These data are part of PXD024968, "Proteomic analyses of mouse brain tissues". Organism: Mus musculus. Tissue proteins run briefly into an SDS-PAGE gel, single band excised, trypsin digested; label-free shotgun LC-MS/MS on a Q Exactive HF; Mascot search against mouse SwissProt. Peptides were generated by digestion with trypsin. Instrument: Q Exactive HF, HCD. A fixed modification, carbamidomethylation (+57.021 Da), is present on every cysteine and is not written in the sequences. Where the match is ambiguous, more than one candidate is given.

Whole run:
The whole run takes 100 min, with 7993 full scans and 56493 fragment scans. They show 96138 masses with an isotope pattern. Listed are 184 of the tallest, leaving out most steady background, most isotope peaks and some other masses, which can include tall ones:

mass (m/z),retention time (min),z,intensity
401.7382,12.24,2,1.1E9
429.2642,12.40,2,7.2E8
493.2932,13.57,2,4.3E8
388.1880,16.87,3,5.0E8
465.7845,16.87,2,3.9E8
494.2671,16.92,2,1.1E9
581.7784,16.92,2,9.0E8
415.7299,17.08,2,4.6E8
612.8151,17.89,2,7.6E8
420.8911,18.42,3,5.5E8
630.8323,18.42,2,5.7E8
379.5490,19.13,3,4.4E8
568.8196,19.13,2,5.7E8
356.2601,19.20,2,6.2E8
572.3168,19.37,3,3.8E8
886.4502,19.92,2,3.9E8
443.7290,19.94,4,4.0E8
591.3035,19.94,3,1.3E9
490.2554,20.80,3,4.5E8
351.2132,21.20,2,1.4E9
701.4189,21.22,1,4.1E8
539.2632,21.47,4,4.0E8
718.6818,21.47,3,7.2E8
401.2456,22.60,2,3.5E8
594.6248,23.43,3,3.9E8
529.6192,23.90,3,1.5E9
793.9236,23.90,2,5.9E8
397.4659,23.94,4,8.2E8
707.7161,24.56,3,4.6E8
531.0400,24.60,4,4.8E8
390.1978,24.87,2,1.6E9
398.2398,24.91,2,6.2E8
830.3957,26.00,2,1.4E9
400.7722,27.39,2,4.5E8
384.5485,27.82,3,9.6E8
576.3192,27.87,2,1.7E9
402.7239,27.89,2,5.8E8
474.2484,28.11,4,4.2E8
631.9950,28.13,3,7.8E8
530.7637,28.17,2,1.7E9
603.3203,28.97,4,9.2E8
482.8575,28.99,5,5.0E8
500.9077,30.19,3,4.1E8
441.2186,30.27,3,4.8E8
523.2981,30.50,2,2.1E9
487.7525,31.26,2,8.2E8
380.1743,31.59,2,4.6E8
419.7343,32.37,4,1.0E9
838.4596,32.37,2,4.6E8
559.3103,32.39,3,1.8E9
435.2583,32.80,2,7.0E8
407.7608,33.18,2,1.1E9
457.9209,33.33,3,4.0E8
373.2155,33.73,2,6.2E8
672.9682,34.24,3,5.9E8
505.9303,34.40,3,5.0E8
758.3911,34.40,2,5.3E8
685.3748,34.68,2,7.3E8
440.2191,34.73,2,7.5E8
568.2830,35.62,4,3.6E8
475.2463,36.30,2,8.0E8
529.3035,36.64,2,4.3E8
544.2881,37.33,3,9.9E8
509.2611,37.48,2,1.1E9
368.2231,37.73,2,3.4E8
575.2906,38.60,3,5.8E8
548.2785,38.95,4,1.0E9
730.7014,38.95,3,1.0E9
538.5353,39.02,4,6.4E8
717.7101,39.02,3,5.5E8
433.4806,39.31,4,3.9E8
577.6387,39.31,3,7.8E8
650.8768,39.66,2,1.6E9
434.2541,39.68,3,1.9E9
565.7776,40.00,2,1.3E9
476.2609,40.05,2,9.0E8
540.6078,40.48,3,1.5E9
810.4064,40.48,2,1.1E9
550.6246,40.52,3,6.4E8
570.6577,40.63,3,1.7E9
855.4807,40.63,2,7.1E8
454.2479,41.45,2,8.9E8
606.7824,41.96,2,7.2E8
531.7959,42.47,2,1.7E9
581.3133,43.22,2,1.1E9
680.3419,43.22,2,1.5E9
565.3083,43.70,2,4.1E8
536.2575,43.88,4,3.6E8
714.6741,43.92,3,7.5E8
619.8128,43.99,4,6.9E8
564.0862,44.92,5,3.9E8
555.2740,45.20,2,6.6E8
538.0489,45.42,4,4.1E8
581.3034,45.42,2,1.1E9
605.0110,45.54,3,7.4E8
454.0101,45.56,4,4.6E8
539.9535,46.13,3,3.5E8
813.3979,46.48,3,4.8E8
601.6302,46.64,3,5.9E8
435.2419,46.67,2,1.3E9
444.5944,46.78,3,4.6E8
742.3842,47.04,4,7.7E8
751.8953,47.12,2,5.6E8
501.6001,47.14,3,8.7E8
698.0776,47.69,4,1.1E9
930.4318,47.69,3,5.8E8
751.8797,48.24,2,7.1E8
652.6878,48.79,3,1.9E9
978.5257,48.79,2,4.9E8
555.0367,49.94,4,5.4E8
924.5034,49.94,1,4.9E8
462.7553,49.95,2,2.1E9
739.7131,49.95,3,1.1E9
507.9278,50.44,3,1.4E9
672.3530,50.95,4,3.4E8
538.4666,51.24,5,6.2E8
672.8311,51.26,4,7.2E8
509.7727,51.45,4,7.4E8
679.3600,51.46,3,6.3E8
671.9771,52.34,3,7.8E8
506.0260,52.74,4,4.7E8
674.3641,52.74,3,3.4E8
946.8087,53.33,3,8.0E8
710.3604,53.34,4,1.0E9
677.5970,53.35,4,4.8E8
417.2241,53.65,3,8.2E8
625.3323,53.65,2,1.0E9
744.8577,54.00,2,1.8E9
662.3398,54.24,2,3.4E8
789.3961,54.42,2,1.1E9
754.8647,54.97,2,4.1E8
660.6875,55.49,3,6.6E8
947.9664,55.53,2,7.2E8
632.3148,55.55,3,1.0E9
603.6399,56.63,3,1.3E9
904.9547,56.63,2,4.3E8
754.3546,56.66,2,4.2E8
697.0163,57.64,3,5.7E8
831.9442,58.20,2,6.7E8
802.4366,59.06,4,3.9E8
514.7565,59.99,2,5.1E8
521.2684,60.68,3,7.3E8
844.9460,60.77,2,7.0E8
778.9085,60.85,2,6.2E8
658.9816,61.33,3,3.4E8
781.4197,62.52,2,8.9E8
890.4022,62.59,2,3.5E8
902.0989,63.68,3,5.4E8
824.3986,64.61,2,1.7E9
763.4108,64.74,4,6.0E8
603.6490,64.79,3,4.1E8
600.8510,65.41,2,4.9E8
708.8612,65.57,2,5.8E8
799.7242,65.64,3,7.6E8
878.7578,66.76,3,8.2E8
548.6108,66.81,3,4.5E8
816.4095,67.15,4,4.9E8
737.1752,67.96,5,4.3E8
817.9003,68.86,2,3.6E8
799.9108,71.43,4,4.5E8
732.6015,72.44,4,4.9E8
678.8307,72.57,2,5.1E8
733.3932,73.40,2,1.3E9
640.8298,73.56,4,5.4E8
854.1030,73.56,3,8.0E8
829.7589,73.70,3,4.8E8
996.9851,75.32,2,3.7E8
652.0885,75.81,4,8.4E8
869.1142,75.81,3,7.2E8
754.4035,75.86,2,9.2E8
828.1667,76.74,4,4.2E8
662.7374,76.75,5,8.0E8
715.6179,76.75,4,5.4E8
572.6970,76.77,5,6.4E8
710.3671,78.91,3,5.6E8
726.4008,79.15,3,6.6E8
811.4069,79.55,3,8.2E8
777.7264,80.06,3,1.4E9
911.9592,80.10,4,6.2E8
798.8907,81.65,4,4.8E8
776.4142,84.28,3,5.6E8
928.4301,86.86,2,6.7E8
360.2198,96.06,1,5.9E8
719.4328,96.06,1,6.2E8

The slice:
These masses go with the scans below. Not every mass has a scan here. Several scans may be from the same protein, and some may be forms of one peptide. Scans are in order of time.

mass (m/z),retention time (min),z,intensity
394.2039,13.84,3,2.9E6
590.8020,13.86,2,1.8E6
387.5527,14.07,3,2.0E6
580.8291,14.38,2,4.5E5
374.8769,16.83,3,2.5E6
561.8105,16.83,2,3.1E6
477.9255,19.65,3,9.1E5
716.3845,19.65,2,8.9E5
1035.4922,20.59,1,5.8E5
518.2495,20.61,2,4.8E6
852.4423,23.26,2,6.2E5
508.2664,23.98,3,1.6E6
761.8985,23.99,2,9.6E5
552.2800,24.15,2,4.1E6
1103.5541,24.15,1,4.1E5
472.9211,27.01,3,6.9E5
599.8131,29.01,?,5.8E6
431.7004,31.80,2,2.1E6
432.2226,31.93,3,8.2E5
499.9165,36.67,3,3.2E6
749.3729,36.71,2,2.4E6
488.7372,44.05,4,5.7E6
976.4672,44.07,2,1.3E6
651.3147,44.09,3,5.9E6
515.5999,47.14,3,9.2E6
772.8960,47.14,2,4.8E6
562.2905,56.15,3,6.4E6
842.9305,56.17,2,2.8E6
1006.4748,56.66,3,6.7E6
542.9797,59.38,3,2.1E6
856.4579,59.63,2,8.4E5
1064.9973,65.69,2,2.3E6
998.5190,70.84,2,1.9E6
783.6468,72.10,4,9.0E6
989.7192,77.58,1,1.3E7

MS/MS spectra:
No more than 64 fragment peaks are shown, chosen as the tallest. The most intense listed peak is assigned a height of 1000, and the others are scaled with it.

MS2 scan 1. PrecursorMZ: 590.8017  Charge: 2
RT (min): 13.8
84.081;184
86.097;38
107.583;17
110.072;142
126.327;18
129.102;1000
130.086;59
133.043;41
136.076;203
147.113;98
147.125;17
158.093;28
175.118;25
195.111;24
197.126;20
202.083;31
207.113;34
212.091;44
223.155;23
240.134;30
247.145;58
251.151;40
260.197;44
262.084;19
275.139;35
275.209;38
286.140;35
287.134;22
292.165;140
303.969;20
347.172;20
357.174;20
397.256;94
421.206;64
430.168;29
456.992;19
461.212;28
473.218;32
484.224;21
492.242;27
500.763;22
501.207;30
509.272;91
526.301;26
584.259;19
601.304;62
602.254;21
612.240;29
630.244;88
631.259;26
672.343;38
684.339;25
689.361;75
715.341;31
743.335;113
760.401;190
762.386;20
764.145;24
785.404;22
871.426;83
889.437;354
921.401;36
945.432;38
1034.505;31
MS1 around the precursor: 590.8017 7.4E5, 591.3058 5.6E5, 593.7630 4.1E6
Putative IDs:
1) YKEAYEHIK (0.99)
Source protein: Nebulin (Neb, A0A571BF58)
Annotated peaks:
- 147.113: y1 +K
- 260.197: y2 +I
- 397.256: y3 +H
- 526.301: y4 +E
- 689.361: y5 +Y
- 760.401: y6 +A
- 889.437: y7 +E
- 509.272: y8^2 +K
- 292.165: b2 +YK
- 421.206: b3 +E
- 492.242: b4 +A
- 921.401: b7 +YEH
- 461.212: b7^2
- 1034.505: b8 +I
- 129.102: y1-H2O
- 130.086: y1-NH3
- 672.343: y5-NH3
- 871.426: y7-H2O
- 500.763: y8-NH3^2
- 275.139: b2-NH3
- 223.155: internal-HI-CO
- 251.151: internal-HI
- 501.207: internal-AYEH
- 84.081: immonium K-NH3
- 86.097: immonium L/I
- 110.072: immonium H
- 136.076: immonium Y

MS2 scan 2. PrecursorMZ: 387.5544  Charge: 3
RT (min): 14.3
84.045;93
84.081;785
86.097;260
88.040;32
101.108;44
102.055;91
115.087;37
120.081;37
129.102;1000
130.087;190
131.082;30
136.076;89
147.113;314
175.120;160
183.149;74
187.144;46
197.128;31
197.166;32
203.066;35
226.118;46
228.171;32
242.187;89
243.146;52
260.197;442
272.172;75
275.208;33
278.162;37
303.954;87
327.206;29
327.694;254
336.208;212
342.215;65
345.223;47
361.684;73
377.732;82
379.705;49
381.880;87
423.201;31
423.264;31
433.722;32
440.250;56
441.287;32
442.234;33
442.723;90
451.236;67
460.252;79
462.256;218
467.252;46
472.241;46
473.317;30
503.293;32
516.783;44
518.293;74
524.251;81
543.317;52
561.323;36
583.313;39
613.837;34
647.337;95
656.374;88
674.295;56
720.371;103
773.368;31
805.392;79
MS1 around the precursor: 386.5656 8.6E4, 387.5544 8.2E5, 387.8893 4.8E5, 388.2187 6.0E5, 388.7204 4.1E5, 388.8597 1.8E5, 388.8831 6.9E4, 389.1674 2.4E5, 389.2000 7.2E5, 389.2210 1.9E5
Putative IDs:
1) KVKDEVSDLK (0.99)
Source protein: Nebulin (Neb, A0A571BF58)
Annotated peaks:
- 147.113: y1 +K
- 260.197: y2 +L
- 462.256: y4 +SD
- 561.323: y5 +V
- 805.392: y7 +DE
- 467.252: y8^2 +K
- 516.783: y9^2 +V
- 228.171: b2 +KV
- 451.236: b8^2
- 129.102: y1-H2O
- 130.087: y1-NH3
- 242.187: y2-H2O
- 543.317: y5-H2O
- 583.313: b5-NH3
- 442.234: b8-H2O^2
- 442.723: b8-NH3^2
- 101.108: a1
- 381.880: prec-NH3^3
- 472.241: internal-VKDE
- 84.045: immonium E-H2O
- 84.081: immonium K-NH3
- 86.097: immonium L/I
- 88.040: immonium D
- 102.055: immonium E

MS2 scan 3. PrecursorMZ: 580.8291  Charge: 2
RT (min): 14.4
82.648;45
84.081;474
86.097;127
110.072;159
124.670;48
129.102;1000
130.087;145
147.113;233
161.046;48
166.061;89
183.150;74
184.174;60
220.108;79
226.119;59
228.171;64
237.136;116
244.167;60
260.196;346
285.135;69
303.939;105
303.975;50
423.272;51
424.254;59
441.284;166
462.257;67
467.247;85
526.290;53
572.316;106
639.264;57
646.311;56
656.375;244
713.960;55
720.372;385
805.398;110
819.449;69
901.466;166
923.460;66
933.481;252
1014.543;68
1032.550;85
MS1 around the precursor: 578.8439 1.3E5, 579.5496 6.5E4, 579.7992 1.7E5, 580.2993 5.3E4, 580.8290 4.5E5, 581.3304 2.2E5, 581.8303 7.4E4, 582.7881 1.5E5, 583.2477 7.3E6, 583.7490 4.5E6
The same neutral mass as scan 2, in a different charge state and at about the same time. Recurring here: that scan's b2, y1, y2, y4, y7 and y8^2.
Putative IDs:
1) KVKDEVSDLK (0.99)
Source protein: Nebulin (Neb, A0A571BF58)
Annotated peaks:
- 147.113: y1 +K
- 260.196: y2 +L
- 462.257: y4 +SD
- 805.398: y7 +DEV
- 933.481: y8 +K
- 467.247: y8^2
- 1032.550: y9 +V
- 228.171: b2 +KV
- 901.466: b8
- 1014.543: b9 +L
- 129.102: y1-H2O
- 130.087: y1-NH3
- 572.316: prec-NH3^2
- 84.081: immonium K-NH3
- 86.097: immonium L/I

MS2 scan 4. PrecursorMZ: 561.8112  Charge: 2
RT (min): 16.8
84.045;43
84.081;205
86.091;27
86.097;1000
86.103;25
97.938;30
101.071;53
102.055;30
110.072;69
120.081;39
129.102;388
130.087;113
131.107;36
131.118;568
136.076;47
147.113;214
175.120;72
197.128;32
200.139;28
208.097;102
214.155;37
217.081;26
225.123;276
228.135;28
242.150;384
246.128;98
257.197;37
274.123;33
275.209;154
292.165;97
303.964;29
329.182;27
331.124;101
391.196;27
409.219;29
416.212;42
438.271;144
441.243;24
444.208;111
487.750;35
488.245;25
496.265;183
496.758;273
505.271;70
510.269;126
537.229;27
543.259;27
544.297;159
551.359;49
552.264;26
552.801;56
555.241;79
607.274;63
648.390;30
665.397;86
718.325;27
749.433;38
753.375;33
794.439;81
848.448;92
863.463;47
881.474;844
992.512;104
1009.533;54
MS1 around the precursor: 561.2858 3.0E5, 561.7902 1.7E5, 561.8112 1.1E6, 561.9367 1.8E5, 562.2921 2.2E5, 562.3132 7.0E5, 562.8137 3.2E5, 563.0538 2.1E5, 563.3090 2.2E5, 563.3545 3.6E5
Putative IDs:
1) LQSENLYKK (0.99)
Source protein: Nebulin (Neb, A0A571BF58)
Annotated peaks:
- 147.113: y1 +K
- 275.209: y2 +K
- 438.271: y3 +Y
- 551.359: y4 +L
- 665.397: y5 +N
- 794.439: y6 +E
- 881.474: y7 +S
- 441.243: y7^2
- 1009.533: y8 +Q
- 505.271: y8^2
- 242.150: b2 +LQ
- 329.182: b3 +S
- 129.102: y1-H2O
- 130.087: y1-NH3
- 257.197: y2-H2O
- 863.463: y7-H2O
- 992.512: y8-NH3
- 496.265: y8-H2O^2
- 496.758: y8-NH3^2
- 225.123: b2-NH3
- 555.241: b5-NH3
- 214.155: a2
- 552.801: prec-H2O^2
- 200.139: internal-NL-CO
- 217.081: internal-SE
- 228.135: internal-NL
- 292.165: internal-YK
- 331.124: internal-SEN
- 391.196: internal-NLY
- 444.208: internal-SENL
- 84.045: immonium E-H2O
- 84.081: immonium K-NH3
- 86.097: immonium L/I
- 101.071: immonium Q
- 102.055: immonium E
- 136.076: immonium Y

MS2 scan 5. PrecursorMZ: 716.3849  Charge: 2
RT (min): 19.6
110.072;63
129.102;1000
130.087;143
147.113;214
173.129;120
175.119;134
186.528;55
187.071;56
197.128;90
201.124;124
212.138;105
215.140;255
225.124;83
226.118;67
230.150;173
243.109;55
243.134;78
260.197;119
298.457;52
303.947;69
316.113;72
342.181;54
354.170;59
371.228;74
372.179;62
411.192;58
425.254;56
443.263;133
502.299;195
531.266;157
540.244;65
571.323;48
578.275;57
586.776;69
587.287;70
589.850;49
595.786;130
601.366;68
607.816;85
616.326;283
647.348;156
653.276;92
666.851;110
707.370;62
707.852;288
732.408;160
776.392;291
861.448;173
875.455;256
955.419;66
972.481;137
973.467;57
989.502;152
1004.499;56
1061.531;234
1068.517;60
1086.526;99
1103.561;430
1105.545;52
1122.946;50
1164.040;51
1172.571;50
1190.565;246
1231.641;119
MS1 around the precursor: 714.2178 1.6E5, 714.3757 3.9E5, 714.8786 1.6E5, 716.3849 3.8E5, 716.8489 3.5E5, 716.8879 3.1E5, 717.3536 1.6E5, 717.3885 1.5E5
Putative IDs:
1) VTKNQEMVNQIK (0.99)
Source protein: Nebulin (Neb, A0A571BF58)
Annotated peaks:
- 147.113: y1 +K
- 260.197: y2 +I
- 502.299: y4 +NQ
- 601.366: y5 +V
- 732.408: y6 +M
- 861.448: y7 +E
- 989.502: y8 +Q
- 1103.561: y9 +N
- 1231.641: y10 +K
- 616.326: y10^2
- 666.851: y11^2 +T
- 201.124: b2 +VT
- 443.263: b4 +KN
- 571.323: b5 +Q
- 1172.571: b10
- 129.102: y1-H2O
- 130.087: y1-NH3
- 371.228: y3-NH3
- 972.481: y8-NH3
- 1086.526: y9-NH3
- 607.816: y10-NH3^2
- 425.254: b4-H2O
- 578.275: b10-NH3^2
- 173.129: a2
Further peaks fit a co-eluting peptide: ELEGEVESEQKR, 2+, precursor 716.85. Ions: y1 175.119, b2 243.134, b3 372.179, y5 647.348, y6 776.392, y7 875.455, y8 1004.499, y10 1190.565

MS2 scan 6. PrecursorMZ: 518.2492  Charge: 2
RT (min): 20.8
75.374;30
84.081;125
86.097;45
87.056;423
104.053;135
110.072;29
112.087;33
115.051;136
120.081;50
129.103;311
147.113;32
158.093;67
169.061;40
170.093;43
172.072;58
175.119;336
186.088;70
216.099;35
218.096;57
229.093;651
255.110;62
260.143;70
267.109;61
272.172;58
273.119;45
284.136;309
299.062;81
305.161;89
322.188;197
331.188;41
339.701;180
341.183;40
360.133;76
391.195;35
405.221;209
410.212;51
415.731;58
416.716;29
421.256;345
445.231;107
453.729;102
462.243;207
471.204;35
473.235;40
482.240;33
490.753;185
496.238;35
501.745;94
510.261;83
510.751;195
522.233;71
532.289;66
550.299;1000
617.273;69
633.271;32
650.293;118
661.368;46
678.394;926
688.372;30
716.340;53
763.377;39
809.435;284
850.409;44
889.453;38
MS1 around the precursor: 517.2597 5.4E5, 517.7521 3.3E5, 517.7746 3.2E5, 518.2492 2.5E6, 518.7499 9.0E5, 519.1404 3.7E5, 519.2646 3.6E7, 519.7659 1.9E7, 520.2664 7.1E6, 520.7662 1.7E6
Putative IDs:
1) ANSLQMSER (0.90)
Source protein: Nebulin (Neb, A0A571BF58)
Annotated peaks:
- 175.119: y1 +R
- 391.195: y3 +SE
- 522.233: y4 +M
- 650.293: y5 +Q
- 763.377: y6 +L
- 850.409: y7 +S
- 186.088: b2 +AN
- 273.119: b3 +S
- 633.271: y5-NH3
- 169.061: b2-NH3
- 255.110: b3-H2O
- 158.093: a2
- 86.097: immonium L/I
- 87.056: immonium N
- 104.053: immonium M
- 112.087: immonium R-NH3

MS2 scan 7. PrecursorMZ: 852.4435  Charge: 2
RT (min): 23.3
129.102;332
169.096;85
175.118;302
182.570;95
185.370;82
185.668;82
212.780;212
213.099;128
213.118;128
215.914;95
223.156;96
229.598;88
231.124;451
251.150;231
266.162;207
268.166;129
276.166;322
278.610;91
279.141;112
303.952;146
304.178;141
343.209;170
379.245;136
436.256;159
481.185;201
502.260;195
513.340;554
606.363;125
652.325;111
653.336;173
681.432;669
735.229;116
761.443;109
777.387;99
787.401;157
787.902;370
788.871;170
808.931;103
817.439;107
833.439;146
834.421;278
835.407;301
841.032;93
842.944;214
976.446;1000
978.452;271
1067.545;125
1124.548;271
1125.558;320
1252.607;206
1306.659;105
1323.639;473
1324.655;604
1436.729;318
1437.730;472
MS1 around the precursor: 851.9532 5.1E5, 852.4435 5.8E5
Putative IDs:
1) KHLAQGSYTTLPETR as its M+2 isotope (0.85)
2) KHLAQ(deam)GSYTTLPETR as its M+1 isotope (0.05)
Source protein: Nebulin (Neb, A0A571BF58)
Annotated peaks (first sequence):
- 175.118: y1 +R
- 276.166: y2 +T
- 502.260: y4 +PE
- 817.439: y7 +TTL
- 1067.545: y9 +SY
- 1124.548: y10 +G
- 1252.607: y11 +Q
- 1323.639: y12 +A
- 1436.729: y13 +L
- 787.401: y14^2 +H
- 266.162: b2 +KH
- 379.245: b3 +L
- 842.944: prec-NH3^2
- 787.902: y14^2 iso1
- 1125.558: y10 iso1
- 1437.730: y13 iso1

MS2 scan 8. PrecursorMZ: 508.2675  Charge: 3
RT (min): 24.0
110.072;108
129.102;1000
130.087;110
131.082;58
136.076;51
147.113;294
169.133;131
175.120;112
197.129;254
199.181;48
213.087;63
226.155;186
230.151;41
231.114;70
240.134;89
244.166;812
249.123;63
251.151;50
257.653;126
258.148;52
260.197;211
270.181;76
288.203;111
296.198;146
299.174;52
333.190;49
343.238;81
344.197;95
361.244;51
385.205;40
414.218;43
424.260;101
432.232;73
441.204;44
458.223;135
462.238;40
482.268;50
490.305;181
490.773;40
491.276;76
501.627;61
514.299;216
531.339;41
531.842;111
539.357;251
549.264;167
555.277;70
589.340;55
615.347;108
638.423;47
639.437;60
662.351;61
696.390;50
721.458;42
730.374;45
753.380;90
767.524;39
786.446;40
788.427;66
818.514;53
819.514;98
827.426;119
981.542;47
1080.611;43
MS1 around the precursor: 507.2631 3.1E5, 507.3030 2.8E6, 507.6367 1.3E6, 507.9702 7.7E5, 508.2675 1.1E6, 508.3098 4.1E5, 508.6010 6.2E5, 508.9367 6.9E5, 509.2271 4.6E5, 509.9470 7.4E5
Putative IDs:
1) DKIHTTPDTPEIR (0.90)
Source protein: Nebulin (Neb, A0A571BF58)
Annotated peaks:
- 175.120: y1 +R
- 288.203: y2 +I
- 514.299: y4 +PE
- 257.653: y4^2
- 615.347: y5 +T
- 730.374: y6 +D
- 827.426: y7 +P
- 414.218: y7^2
- 299.174: y5-H2O^2
- 110.072: immonium H

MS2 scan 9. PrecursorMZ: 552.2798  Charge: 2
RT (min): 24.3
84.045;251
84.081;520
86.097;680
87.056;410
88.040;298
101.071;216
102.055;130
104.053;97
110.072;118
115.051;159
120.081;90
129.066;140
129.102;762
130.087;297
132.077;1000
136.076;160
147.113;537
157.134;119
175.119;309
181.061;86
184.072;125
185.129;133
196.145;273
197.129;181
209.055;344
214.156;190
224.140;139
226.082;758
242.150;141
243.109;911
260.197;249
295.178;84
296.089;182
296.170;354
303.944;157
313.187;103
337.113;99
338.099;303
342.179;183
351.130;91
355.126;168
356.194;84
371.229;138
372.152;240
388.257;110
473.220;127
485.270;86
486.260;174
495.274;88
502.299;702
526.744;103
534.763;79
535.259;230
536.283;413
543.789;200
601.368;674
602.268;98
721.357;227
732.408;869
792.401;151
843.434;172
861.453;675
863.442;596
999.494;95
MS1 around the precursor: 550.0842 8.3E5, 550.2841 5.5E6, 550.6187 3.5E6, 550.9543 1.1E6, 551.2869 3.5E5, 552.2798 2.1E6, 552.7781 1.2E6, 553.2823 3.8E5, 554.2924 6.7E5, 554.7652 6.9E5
Against scan 5, this peptide measures about 328.21 Da lighter. Recurring here: that scan's y1, y2, y4, y5, y6 and y7. Moved by the same mass: that scan's b5 to 243.109 (b2 here).
Putative IDs:
1) NQEMVNQIK (0.99)
Source protein: Nebulin (Neb, A0A571BF58)
Annotated peaks:
- 147.113: y1 +K
- 260.197: y2 +I
- 388.257: y3 +Q
- 502.299: y4 +N
- 601.368: y5 +V
- 732.408: y6 +M
- 861.453: y7 +E
- 243.109: b2 +NQ
- 372.152: b3 +E
- 129.102: y1-H2O
- 130.087: y1-NH3
- 371.229: y3-NH3
- 485.270: y4-NH3
- 843.434: y7-H2O
- 226.082: b2-NH3
- 355.126: b3-NH3
- 87.056: a1
- 214.156: internal-QI-CO
- 242.150: internal-QI
- 342.179: internal-VNQ
- 356.194: internal-NQI
- 473.220: internal-MVNQ
- 84.045: immonium E-H2O
- 84.081: immonium K-NH3
- 86.097: immonium L/I
- 101.071: immonium Q
- 102.055: immonium E
- 104.053: immonium M

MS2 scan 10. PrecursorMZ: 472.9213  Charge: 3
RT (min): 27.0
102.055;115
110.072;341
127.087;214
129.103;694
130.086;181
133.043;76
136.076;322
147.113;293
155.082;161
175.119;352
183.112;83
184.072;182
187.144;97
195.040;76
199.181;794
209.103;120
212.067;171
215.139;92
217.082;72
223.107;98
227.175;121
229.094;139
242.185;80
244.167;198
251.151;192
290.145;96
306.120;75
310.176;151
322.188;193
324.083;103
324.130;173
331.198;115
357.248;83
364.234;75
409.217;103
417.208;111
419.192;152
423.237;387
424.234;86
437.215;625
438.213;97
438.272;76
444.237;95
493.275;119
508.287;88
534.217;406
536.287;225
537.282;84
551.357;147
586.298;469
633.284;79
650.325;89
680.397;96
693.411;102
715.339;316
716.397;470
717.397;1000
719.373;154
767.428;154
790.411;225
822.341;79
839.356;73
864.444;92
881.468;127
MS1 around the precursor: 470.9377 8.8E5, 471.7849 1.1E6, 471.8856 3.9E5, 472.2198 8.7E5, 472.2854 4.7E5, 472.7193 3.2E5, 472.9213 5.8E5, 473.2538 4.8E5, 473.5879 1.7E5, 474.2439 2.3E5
Putative IDs:
1) HADLVNSELKYK (0.99)
Source protein: Nebulin (Neb, A0A571BF58)
Annotated peaks:
- 147.113: y1 +K
- 310.176: y2 +Y
- 438.272: y3 +K
- 551.357: y4 +L
- 680.397: y5 +E
- 767.428: y6 +S
- 881.468: y7 +N
- 209.103: b2 +HA
- 324.130: b3 +D
- 437.215: b4 +L
- 536.287: b5 +V
- 650.325: b6 +N
- 129.103: y1-H2O
- 130.086: y1-NH3
- 864.444: y7-NH3
- 306.120: b3-H2O
- 409.217: a4
- 508.287: a5
- 102.055: immonium E
- 110.072: immonium H
- 136.076: immonium Y

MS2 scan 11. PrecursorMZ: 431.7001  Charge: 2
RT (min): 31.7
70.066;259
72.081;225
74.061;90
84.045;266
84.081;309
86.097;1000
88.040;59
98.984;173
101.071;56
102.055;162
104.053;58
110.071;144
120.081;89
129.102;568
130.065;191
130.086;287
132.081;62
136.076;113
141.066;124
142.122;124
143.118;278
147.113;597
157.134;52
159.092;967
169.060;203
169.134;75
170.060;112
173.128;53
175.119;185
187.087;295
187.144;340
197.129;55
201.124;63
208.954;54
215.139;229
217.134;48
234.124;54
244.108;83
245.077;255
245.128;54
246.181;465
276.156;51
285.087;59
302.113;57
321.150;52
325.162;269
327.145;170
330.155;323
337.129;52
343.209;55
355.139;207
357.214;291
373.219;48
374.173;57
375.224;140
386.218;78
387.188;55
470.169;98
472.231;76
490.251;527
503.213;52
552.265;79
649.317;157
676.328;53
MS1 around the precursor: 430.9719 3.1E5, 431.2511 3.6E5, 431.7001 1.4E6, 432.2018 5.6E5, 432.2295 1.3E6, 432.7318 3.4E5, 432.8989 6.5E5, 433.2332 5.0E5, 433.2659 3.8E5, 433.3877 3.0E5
Putative IDs:
1) EGWDEVK (0.99)
Source protein: Nebulin (Neb, A0A571BF58)
Annotated peaks:
- 147.113: y1 +K
- 246.181: y2 +V
- 375.224: y3 +E
- 490.251: y4 +D
- 676.328: y5 +W
- 129.102: y1-H2O
- 130.086: y1-NH3
- 357.214: y3-H2O
- 330.155: y5-NH3^2
- 169.060: b2-H2O
- 355.139: b3-H2O
- 470.169: b4-H2O
- 102.055: a1
- 72.081: immonium V
- 84.045: immonium E-H2O
- 84.081: immonium K-NH3
- 88.040: immonium D
- 159.092: immonium W

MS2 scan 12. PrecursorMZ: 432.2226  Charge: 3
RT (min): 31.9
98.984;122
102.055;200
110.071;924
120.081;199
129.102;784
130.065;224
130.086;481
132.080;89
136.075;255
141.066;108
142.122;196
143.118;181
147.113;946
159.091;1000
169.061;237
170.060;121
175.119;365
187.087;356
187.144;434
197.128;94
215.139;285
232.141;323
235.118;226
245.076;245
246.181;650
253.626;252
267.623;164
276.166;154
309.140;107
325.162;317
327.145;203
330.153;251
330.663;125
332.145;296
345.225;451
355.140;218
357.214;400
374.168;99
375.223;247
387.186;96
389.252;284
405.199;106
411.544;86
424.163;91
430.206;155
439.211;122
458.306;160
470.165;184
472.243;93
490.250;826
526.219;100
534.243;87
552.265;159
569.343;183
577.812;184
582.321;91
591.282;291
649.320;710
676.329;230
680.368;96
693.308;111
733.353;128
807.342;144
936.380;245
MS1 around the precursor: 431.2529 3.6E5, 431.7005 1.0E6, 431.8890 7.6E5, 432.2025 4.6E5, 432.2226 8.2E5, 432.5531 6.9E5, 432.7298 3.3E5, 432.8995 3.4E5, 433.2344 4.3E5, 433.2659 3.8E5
Against scan 11, this peptide measures about 432.26 Da heavier. The peaks in common include scan 11's y1, y2, y3, y4 and y5.
Putative IDs:
1) LYREGWDEVK (0.90)
Source protein: Nebulin (Neb, A0A571BF58)
Annotated peaks:
- 147.113: y1 +K
- 246.181: y2 +V
- 375.223: y3 +E
- 490.250: y4 +D
- 676.329: y5 +W
- 733.353: y6 +G
- 591.282: y9^2 +YRE
- 129.102: y1-H2O
- 130.086: y1-NH3
- 357.214: y3-H2O
- 472.243: y4-H2O
- 330.153: y5-NH3^2
- 102.055: immonium E
- 136.075: immonium Y
- 159.091: immonium W

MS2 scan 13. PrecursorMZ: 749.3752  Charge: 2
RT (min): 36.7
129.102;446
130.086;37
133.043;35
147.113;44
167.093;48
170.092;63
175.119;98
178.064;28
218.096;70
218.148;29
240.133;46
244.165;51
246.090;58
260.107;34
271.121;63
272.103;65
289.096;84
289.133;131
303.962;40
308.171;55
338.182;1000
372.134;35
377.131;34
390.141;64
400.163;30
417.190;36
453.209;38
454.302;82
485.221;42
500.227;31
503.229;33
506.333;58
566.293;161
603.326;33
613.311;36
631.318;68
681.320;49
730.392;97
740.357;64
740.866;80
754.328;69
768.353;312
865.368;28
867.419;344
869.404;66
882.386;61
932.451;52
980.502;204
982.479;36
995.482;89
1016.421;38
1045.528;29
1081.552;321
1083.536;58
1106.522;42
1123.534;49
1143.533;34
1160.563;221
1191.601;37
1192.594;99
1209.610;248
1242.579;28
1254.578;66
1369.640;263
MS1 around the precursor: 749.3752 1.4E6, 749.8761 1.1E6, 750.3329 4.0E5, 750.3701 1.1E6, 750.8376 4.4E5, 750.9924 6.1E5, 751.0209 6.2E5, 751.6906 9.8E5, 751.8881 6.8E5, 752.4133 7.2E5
Putative IDs:
1) KCQTLVSDIDYR (0.99)
Source protein: Nebulin (Neb, A0A571BF58)
Annotated peaks:
- 175.119: y1 +R
- 338.182: y2 +Y
- 453.209: y3 +D
- 566.293: y4 +I
- 681.320: y5 +D
- 768.353: y6 +S
- 867.419: y7 +V
- 980.502: y8 +L
- 1081.552: y9 +T
- 1209.610: y10 +Q
- 1369.640: y11 +C
- 289.133: b2 +KC
- 417.190: b3 +Q
- 631.318: b5 +TL
- 730.392: b6 +V
- 932.451: b8 +SD
- 1045.528: b9 +I
- 1160.563: b10 +D
- 1191.601: y10-H2O
- 1192.594: y10-NH3
- 271.121: b2-H2O
- 272.103: b2-NH3
- 400.163: b3-NH3
- 500.227: b4-H2O
- 613.311: b5-H2O
- 1143.533: b10-NH3
- 603.326: a5
- 289.096: internal-CQ
- 372.134: internal-CQT-H2O
- 390.141: internal-CQT
- 503.229: internal-CQTL
- 133.043: immonium C(cam)

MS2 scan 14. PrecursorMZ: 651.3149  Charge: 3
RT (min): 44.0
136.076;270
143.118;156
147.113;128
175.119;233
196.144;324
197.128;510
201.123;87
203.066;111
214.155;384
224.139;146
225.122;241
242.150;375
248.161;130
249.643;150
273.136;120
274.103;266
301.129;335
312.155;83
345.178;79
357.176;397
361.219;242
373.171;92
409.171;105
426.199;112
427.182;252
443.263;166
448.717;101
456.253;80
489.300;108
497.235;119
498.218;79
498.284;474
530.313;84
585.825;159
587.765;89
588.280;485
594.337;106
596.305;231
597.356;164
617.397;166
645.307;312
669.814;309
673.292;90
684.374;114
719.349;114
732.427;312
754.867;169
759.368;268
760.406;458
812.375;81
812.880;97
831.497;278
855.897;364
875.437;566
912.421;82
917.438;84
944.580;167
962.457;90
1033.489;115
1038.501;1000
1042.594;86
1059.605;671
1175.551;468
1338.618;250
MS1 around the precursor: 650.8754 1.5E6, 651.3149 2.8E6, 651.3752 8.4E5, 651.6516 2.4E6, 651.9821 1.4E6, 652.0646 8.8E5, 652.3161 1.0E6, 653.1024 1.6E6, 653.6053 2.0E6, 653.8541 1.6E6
Putative IDs:
1) QLSDAVYHYDYVHSVR (0.99)
Source protein: Nebulin (Neb, A0A571BF58)
Annotated peaks:
- 175.119: y1 +R
- 361.219: y3 +SV
- 249.643: y4^2 +H
- 760.406: y6 +YV
- 875.437: y7 +D
- 1038.501: y8 +Y
- 1175.551: y9 +H
- 588.280: y9^2
- 1338.618: y10 +Y
- 669.814: y10^2
- 719.349: y11^2 +V
- 754.867: y12^2 +A
- 812.375: y13^2 +D
- 855.897: y14^2 +S
- 242.150: b2 +QL
- 224.139: b2-H2O
- 225.122: b2-NH3
- 312.155: b3-NH3
- 426.199: b4-H2O
- 427.182: b4-NH3
- 497.235: b5-H2O
- 498.218: b5-NH3
- 596.305: b6-H2O
- 759.368: b7-H2O
- 448.717: b8-H2O^2
- 587.765: b10-H2O^2
- 214.155: a2
- 645.307: prec-H2O^3
- 201.123: internal-LS
- 203.066: internal-SD
- 273.136: internal-YH-CO
- 274.103: internal-SDA
- 301.129: internal-YH
- 373.171: internal-SDAV
- 136.076: immonium Y
- 812.880: y13^2 iso1
Further peaks fit a co-eluting peptide: LQDLVDKLQTK, 2+, precursor 650.88. Ions: y1 147.113, y2 248.161, b3 357.176, y4 489.300, y5 617.397, y6 732.427, y7 831.497, y8 944.580, y9 1059.605

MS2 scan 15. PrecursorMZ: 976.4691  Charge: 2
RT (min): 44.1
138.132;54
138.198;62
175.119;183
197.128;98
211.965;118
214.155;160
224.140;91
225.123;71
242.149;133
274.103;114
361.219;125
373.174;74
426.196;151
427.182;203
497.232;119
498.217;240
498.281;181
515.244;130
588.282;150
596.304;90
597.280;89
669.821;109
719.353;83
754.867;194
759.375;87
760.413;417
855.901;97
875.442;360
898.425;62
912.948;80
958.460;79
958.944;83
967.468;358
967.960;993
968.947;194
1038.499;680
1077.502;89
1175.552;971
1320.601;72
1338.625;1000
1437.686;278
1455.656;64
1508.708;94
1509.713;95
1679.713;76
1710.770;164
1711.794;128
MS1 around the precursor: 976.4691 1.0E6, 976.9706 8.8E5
Same neutral mass as scan 14, in a different charge state and at about the same time. Shared peaks include scan 14's y8, y9, y9^2, y10, y10^2, y11^2, y12^2 and y14^2.
Putative IDs:
1) QLSDAVYHYDYVHSVR (0.99)
Source protein: Nebulin (Neb, A0A571BF58)
Annotated peaks:
- 175.119: y1 +R
- 361.219: y3 +SV
- 498.281: y4 +H
- 760.413: y6 +YV
- 875.442: y7 +D
- 1038.499: y8 +Y
- 1175.552: y9 +H
- 588.282: y9^2
- 1338.625: y10 +Y
- 669.821: y10^2
- 1437.686: y11 +V
- 719.353: y11^2
- 1508.708: y12 +A
- 754.867: y12^2
- 1710.770: y14 +SD
- 855.901: y14^2
- 242.149: b2 +QL
- 515.244: b5 +SDA
- 1077.502: b9
- 1320.601: y10-H2O
- 224.140: b2-H2O
- 225.123: b2-NH3
- 426.196: b4-H2O
- 427.182: b4-NH3
- 497.232: b5-H2O
- 498.217: b5-NH3
- 596.304: b6-H2O
- 597.280: b6-NH3
- 759.375: b7-H2O
- 214.155: a2
- 967.468: prec-H2O^2
- 967.960: prec-NH3^2
- 274.103: internal-SDA
- 373.174: internal-SDAV
- 1509.713: y12 iso1

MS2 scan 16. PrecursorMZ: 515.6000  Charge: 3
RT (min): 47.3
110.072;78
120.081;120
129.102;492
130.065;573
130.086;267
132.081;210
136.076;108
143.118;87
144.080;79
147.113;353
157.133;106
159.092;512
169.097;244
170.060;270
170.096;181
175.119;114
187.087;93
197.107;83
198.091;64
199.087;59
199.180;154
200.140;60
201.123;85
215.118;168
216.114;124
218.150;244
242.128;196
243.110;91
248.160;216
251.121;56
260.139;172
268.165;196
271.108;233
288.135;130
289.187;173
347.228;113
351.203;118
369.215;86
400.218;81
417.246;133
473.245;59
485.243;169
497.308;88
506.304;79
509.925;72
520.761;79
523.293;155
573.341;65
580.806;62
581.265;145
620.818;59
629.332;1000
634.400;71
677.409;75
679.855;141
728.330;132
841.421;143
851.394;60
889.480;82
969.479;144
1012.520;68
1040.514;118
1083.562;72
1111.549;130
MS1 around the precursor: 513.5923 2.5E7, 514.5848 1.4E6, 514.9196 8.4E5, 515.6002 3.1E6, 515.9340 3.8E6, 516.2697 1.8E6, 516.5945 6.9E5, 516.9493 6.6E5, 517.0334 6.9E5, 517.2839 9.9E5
Putative IDs:
1) WTPDRPDFIQAAK (0.99)
Source protein: Nebulin (Neb, A0A571BF58)
Annotated peaks:
- 147.113: y1 +K
- 218.150: y2 +A
- 289.187: y3 +A
- 417.246: y4 +Q
- 889.480: y8
- 523.293: y9^2 +R
- 580.806: y10^2 +D
- 629.332: y11^2 +P
- 679.855: y12^2 +T
- 288.135: b2 +WT
- 129.102: y1-H2O
- 130.086: y1-NH3
- 200.140: y2-H2O
- 201.123: y2-NH3
- 400.218: y4-NH3
- 620.818: y11-NH3^2
- 260.139: a2
- 509.925: prec-NH3^3
- 581.265: internal-PDRPD
- 120.081: immonium F
- 159.092: immonium W

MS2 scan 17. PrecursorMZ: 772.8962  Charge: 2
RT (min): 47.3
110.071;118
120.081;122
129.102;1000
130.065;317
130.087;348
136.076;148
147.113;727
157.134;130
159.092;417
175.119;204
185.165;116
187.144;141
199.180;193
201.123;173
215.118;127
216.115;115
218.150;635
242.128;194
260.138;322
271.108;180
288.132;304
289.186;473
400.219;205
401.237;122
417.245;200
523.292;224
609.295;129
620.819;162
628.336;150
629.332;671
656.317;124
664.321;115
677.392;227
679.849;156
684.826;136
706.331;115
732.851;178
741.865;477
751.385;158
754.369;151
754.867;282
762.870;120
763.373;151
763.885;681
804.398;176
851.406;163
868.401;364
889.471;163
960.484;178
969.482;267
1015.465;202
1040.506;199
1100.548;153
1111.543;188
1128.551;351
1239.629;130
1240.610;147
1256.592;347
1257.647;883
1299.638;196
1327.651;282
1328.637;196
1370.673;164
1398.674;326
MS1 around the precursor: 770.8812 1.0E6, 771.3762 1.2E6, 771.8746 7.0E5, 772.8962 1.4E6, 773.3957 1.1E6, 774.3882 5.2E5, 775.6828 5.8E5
Same neutral mass as scan 16, in a different charge state and at about the same time. Recurring here: scan 16's y1, y2, y3, y4, y8, y9^2, y11^2 and y12^2.
Putative IDs:
1) WTPDRPDFIQAAK (0.99)
Source protein: Nebulin (Neb, A0A571BF58)
Annotated peaks:
- 147.113: y1 +K
- 218.150: y2 +A
- 289.186: y3 +A
- 417.245: y4 +Q
- 677.392: y6 +FI
- 889.471: y8 +PD
- 523.292: y9^2 +R
- 1257.647: y11 +PD
- 629.332: y11^2
- 679.849: y12^2 +T
- 288.132: b2 +WT
- 656.317: b5 +PDR
- 868.401: b7 +PD
- 1015.465: b8 +F
- 1128.551: b9 +I
- 1256.592: b10 +Q
- 1327.651: b11 +A
- 664.321: b11^2
- 1398.674: b12 +A
- 129.102: y1-H2O
- 130.087: y1-NH3
- 201.123: y2-NH3
- 400.219: y4-NH3
- 1239.629: y11-H2O
- 1240.610: y11-NH3
- 620.819: y11-NH3^2
- 260.138: a2
- 1100.548: a9
- 1299.638: a11
- 763.885: prec-H2O^2
- 120.081: immonium F
- 159.092: immonium W

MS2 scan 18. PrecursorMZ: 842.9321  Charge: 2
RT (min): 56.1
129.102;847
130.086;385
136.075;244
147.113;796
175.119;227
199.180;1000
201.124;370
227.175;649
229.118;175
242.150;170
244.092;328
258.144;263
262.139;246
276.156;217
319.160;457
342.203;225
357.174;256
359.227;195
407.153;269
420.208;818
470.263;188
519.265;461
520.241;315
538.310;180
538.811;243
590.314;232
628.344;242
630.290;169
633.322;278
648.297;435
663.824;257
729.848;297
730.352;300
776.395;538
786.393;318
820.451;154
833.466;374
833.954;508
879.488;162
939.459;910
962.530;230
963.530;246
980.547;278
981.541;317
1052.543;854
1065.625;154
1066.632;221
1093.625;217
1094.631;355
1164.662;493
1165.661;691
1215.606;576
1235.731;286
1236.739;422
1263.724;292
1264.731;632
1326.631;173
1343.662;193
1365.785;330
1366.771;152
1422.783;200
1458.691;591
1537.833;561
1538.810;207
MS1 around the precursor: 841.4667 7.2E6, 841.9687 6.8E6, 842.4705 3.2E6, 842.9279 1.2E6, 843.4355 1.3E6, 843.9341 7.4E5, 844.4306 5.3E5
Putative IDs:
1) ILDQYLYKEGWEK (0.99)
Source protein: Nebulin (Neb, A0A571BF58)
Annotated peaks:
- 147.113: y1 +K
- 276.156: y2 +E
- 648.297: y5 +EGW
- 776.395: y6 +K
- 939.459: y7 +Y
- 1052.543: y8 +L
- 1215.606: y9 +Y
- 1343.662: y10 +Q
- 1458.691: y11 +D
- 729.848: y11^2
- 786.393: y12^2 +L
- 227.175: b2 +IL
- 342.203: b3 +D
- 470.263: b4 +Q
- 633.322: b5 +Y
- 129.102: y1-H2O
- 130.086: y1-NH3
- 258.144: y2-H2O
- 630.290: y5-H2O
- 1326.631: y10-NH3
- 663.824: y10-NH3^2
- 199.180: a2
- 201.124: internal-LD-CO
- 229.118: internal-LD
- 244.092: internal-DQ
- 357.174: internal-LDQ
- 407.153: internal-DQY
- 520.241: internal-LDQY
- 136.075: immonium Y
- 730.352: y11^2 iso1

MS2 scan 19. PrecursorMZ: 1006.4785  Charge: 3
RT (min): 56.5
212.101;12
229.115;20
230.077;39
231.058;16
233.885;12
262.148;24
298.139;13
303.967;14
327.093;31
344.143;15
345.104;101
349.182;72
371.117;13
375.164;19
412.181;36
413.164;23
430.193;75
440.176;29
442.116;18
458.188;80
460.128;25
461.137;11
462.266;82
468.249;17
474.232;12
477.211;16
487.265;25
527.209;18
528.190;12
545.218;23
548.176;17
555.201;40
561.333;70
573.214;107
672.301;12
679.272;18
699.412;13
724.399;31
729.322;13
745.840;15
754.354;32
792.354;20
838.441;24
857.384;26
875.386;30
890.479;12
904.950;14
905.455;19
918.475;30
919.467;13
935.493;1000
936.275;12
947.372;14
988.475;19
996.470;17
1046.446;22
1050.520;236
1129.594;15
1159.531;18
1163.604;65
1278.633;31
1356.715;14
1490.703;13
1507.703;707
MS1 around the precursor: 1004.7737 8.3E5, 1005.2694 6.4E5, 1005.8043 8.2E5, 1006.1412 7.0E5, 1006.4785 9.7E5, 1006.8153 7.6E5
Putative IDs:
1) VGDSPCIGAGGYADNNLGAVSTTGHGESILK (0.35)
Source protein: Isoaspartyl peptidase/L-asparaginase (Asrgl1, Q8C0M9), if the peptide is right
Annotated peaks:
- 1129.594: y11
- 1356.715: y14 +GAV
- 729.322: b7
- 857.384: b9 +GA

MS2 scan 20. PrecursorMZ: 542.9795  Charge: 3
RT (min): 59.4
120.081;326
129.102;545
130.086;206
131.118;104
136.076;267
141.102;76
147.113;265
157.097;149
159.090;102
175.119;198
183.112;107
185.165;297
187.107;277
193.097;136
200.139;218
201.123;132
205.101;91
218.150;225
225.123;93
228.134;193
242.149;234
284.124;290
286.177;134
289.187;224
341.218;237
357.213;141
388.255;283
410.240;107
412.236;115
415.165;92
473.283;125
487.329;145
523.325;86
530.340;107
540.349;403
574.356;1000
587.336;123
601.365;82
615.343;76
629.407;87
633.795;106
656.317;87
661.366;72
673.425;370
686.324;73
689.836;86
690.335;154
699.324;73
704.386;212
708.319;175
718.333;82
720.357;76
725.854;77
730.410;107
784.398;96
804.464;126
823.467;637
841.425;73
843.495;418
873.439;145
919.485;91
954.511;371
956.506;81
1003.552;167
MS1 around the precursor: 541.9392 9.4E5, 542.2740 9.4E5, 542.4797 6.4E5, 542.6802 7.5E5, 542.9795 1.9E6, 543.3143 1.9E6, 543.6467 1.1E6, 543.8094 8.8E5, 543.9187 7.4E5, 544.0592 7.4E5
Putative IDs:
1) AKINIPADMVSVVAAK (0.99)
Source protein: Nebulin (Neb, A0A571BF58)
Annotated peaks:
- 147.113: y1 +K
- 218.150: y2 +A
- 289.187: y3 +A
- 388.255: y4 +V
- 574.356: y6 +SV
- 673.425: y7 +V
- 804.464: y8 +M
- 919.485: y9 +D
- 200.139: b2 +AK
- 540.349: b5 +INI
- 823.467: b8 +PAD
- 412.236: b8^2
- 954.511: b9 +M
- 129.102: y1-H2O
- 130.086: y1-NH3
- 201.123: y2-NH3
- 183.112: b2-NH3
- 410.240: b4-NH3
- 523.325: b5-NH3
- 661.366: b13-NH3^2
- 187.107: internal-VS
- 228.134: internal-IN
- 242.149: internal-VAA
- 284.124: internal-PAD
- 286.177: internal-VSV
- 341.218: internal-INI
- 357.213: internal-SVVA
- 415.165: internal-PADM

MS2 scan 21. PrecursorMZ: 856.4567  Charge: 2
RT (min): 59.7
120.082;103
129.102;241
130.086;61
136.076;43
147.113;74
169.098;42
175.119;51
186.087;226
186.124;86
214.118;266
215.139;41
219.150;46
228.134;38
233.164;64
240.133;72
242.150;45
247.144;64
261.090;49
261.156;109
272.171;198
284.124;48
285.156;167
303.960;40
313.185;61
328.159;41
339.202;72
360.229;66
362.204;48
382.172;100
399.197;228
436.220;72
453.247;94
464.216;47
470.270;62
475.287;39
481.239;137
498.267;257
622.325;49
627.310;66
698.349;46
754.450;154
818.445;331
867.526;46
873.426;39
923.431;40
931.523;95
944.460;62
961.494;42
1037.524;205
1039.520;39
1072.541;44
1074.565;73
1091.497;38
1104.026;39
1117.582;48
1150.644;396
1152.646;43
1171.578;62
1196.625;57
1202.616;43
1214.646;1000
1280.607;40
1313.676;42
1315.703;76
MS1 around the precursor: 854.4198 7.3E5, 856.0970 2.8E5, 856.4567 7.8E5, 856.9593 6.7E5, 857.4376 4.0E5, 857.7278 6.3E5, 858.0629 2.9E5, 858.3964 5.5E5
Putative IDs:
1) ANVNVPADIPVM(ox)LQSK (0.99)
Source protein: Nebulin (Neb, A0A571BF58)
Annotated peaks:
- 147.113: y1 +K
- 362.204: y3 +QS
- 475.287: y4 +L
- 622.325: y5 +M(ox)
- 818.445: y7 +PV
- 931.523: y8 +I
- 1117.582: y10 +AD
- 1214.646: y11 +P
- 186.087: b2 +AN
- 285.156: b3 +V
- 399.197: b4 +N
- 498.267: b5 +V
- 129.102: y1-H2O
- 130.086: y1-NH3
- 754.450: y7-CH4SO
- 867.526: y8-CH4SO
- 1150.644: y11-CH4SO
- 1196.625: y11-H2O
- 382.172: b4-NH3
- 481.239: b5-NH3
- 470.270: a5
- 169.098: internal-PA
- 186.124: internal-NV-CO
- 214.118: internal-NV
- 242.150: internal-LQ
- 284.124: internal-PAD
- 313.185: internal-VNV
- 328.159: internal-NVN

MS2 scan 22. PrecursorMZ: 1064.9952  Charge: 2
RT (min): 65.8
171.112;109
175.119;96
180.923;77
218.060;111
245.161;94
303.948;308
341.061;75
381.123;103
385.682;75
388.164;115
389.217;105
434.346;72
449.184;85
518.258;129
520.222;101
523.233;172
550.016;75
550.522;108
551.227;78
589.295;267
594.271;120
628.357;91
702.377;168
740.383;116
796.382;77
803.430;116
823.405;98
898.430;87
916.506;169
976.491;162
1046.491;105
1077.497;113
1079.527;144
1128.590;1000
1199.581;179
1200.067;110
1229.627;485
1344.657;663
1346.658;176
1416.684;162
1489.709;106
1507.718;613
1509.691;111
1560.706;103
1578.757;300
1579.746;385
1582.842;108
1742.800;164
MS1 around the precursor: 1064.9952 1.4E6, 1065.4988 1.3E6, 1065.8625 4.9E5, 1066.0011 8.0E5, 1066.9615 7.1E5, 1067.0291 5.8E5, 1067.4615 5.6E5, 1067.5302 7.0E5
Putative IDs:
1) GIGCYAYDTPDLTLAEQNK (0.99)
Source protein: Nebulin (Neb, A0A571BF58)
Annotated peaks:
- 389.217: y3 +QNK
- 518.258: y4 +E
- 589.295: y5 +A
- 702.377: y6 +L
- 803.430: y7 +T
- 916.506: y8 +L
- 1128.590: y10 +PD
- 1229.627: y11 +T
- 1344.657: y12 +D
- 1507.718: y13 +Y
- 1578.757: y14 +A
- 171.112: b2 +GI
- 388.164: b4 +GC
- 551.227: b5 +Y
- 1489.709: y13-H2O
- 523.233: a5
- 218.060: internal-GC
- 381.123: internal-GCY

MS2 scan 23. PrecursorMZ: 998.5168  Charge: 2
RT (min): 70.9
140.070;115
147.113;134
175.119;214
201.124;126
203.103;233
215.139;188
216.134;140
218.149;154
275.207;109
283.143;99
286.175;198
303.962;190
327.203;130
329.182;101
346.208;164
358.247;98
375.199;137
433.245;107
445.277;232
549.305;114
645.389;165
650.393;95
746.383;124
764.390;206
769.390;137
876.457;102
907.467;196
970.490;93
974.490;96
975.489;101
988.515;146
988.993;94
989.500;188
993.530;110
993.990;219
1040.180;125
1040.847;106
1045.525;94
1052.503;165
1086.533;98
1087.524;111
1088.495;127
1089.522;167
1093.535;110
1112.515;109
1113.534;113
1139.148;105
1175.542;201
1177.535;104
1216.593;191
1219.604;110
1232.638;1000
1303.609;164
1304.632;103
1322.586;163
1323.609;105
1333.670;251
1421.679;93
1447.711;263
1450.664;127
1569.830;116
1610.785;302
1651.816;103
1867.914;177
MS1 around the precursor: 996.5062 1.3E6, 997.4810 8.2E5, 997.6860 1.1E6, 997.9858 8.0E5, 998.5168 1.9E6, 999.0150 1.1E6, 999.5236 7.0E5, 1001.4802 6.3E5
Putative IDs:
1) SKGIYNTPLDMMSIVQAK (0.99)
Source protein: Nebulin (Neb, A0A571BF58)
Annotated peaks:
- 147.113: y1 +K
- 218.149: y2 +A
- 346.208: y3 +Q
- 445.277: y4 +V
- 645.389: y6 +SI
- 907.467: y8 +MM
- 1232.638: y11 +PLD
- 1333.670: y12 +T
- 1447.711: y13 +N
- 1610.785: y14 +Y
- 216.134: b2 +SK
- 549.305: b5 +GIY
- 764.390: b7 +NT
- 201.124: y2-NH3
- 329.182: y3-NH3
- 746.383: b7-H2O
- 989.500: prec-H2O^2

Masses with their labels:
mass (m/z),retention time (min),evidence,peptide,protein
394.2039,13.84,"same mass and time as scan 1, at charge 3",YKEAYEHIK,Neb
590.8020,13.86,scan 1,YKEAYEHIK,Neb
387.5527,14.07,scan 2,KVKDEVSDLK,Neb
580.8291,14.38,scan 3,KVKDEVSDLK,Neb
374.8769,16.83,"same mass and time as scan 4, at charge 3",LQSENLYKK,Neb
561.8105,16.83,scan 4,LQSENLYKK,Neb
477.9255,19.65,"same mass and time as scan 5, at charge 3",VTKNQEMVNQIK,Neb
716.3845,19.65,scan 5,VTKNQEMVNQIK,Neb
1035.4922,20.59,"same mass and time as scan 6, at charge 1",ANSLQMSER,Neb
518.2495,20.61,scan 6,ANSLQMSER,Neb
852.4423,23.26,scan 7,KHLAQGSYTTLPETR as its M+2 isotope,Neb
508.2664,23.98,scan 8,DKIHTTPDTPEIR,Neb
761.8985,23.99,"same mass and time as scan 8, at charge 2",DKIHTTPDTPEIR,Neb
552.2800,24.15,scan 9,NQEMVNQIK,Neb
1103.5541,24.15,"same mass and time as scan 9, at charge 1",NQEMVNQIK,Neb
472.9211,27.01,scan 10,HADLVNSELKYK,Neb
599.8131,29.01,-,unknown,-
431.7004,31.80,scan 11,EGWDEVK,Neb
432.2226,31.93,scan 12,LYREGWDEVK,Neb
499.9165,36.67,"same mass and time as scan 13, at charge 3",KCQTLVSDIDYR,Neb
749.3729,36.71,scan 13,KCQTLVSDIDYR,Neb
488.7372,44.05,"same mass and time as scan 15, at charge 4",QLSDAVYHYDYVHSVR,Neb
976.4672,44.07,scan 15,QLSDAVYHYDYVHSVR,Neb
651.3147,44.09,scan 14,QLSDAVYHYDYVHSVR,Neb
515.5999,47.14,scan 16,WTPDRPDFIQAAK,Neb
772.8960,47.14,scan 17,WTPDRPDFIQAAK,Neb
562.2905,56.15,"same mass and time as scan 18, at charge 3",ILDQYLYKEGWEK,Neb
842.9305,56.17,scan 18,ILDQYLYKEGWEK,Neb
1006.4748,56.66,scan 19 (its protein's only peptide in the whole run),VGDSPCIGAGGYADNNLGAVSTTGHGESILK (only a guess),"Asrgl1, if the peptide is right (rests on one peptide)"
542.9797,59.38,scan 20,AKINIPADMVSVVAAK,Neb
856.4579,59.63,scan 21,ANVNVPADIPVM(ox)LQSK,Neb
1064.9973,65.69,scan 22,GIGCYAYDTPDLTLAEQNK,Neb
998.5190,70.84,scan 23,SKGIYNTPLDMMSIVQAK,Neb
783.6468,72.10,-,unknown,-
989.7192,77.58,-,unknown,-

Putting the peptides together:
- Scans 1, 2, 3, 4, 5, 6, 7, 8, 9, 10, 11, 12, 13, 14, 15, 16, 17, 18, 20, 21, 22 and 23: 19 peptides of Nebulin (Neb, A0A571BF58). These scans cover residues 4166-4174, 4292-4309, 4428-4443, 4696-4705, 4795-4806, 4932-4944, 5021-5036, 5101-5112, 5209-5220, 5632-5647, 5668-5676, 5709-5717, 5754-5766, 6069-6087, 6261-6270, 6319-6331 and 6417-6431 of its 7523 residues.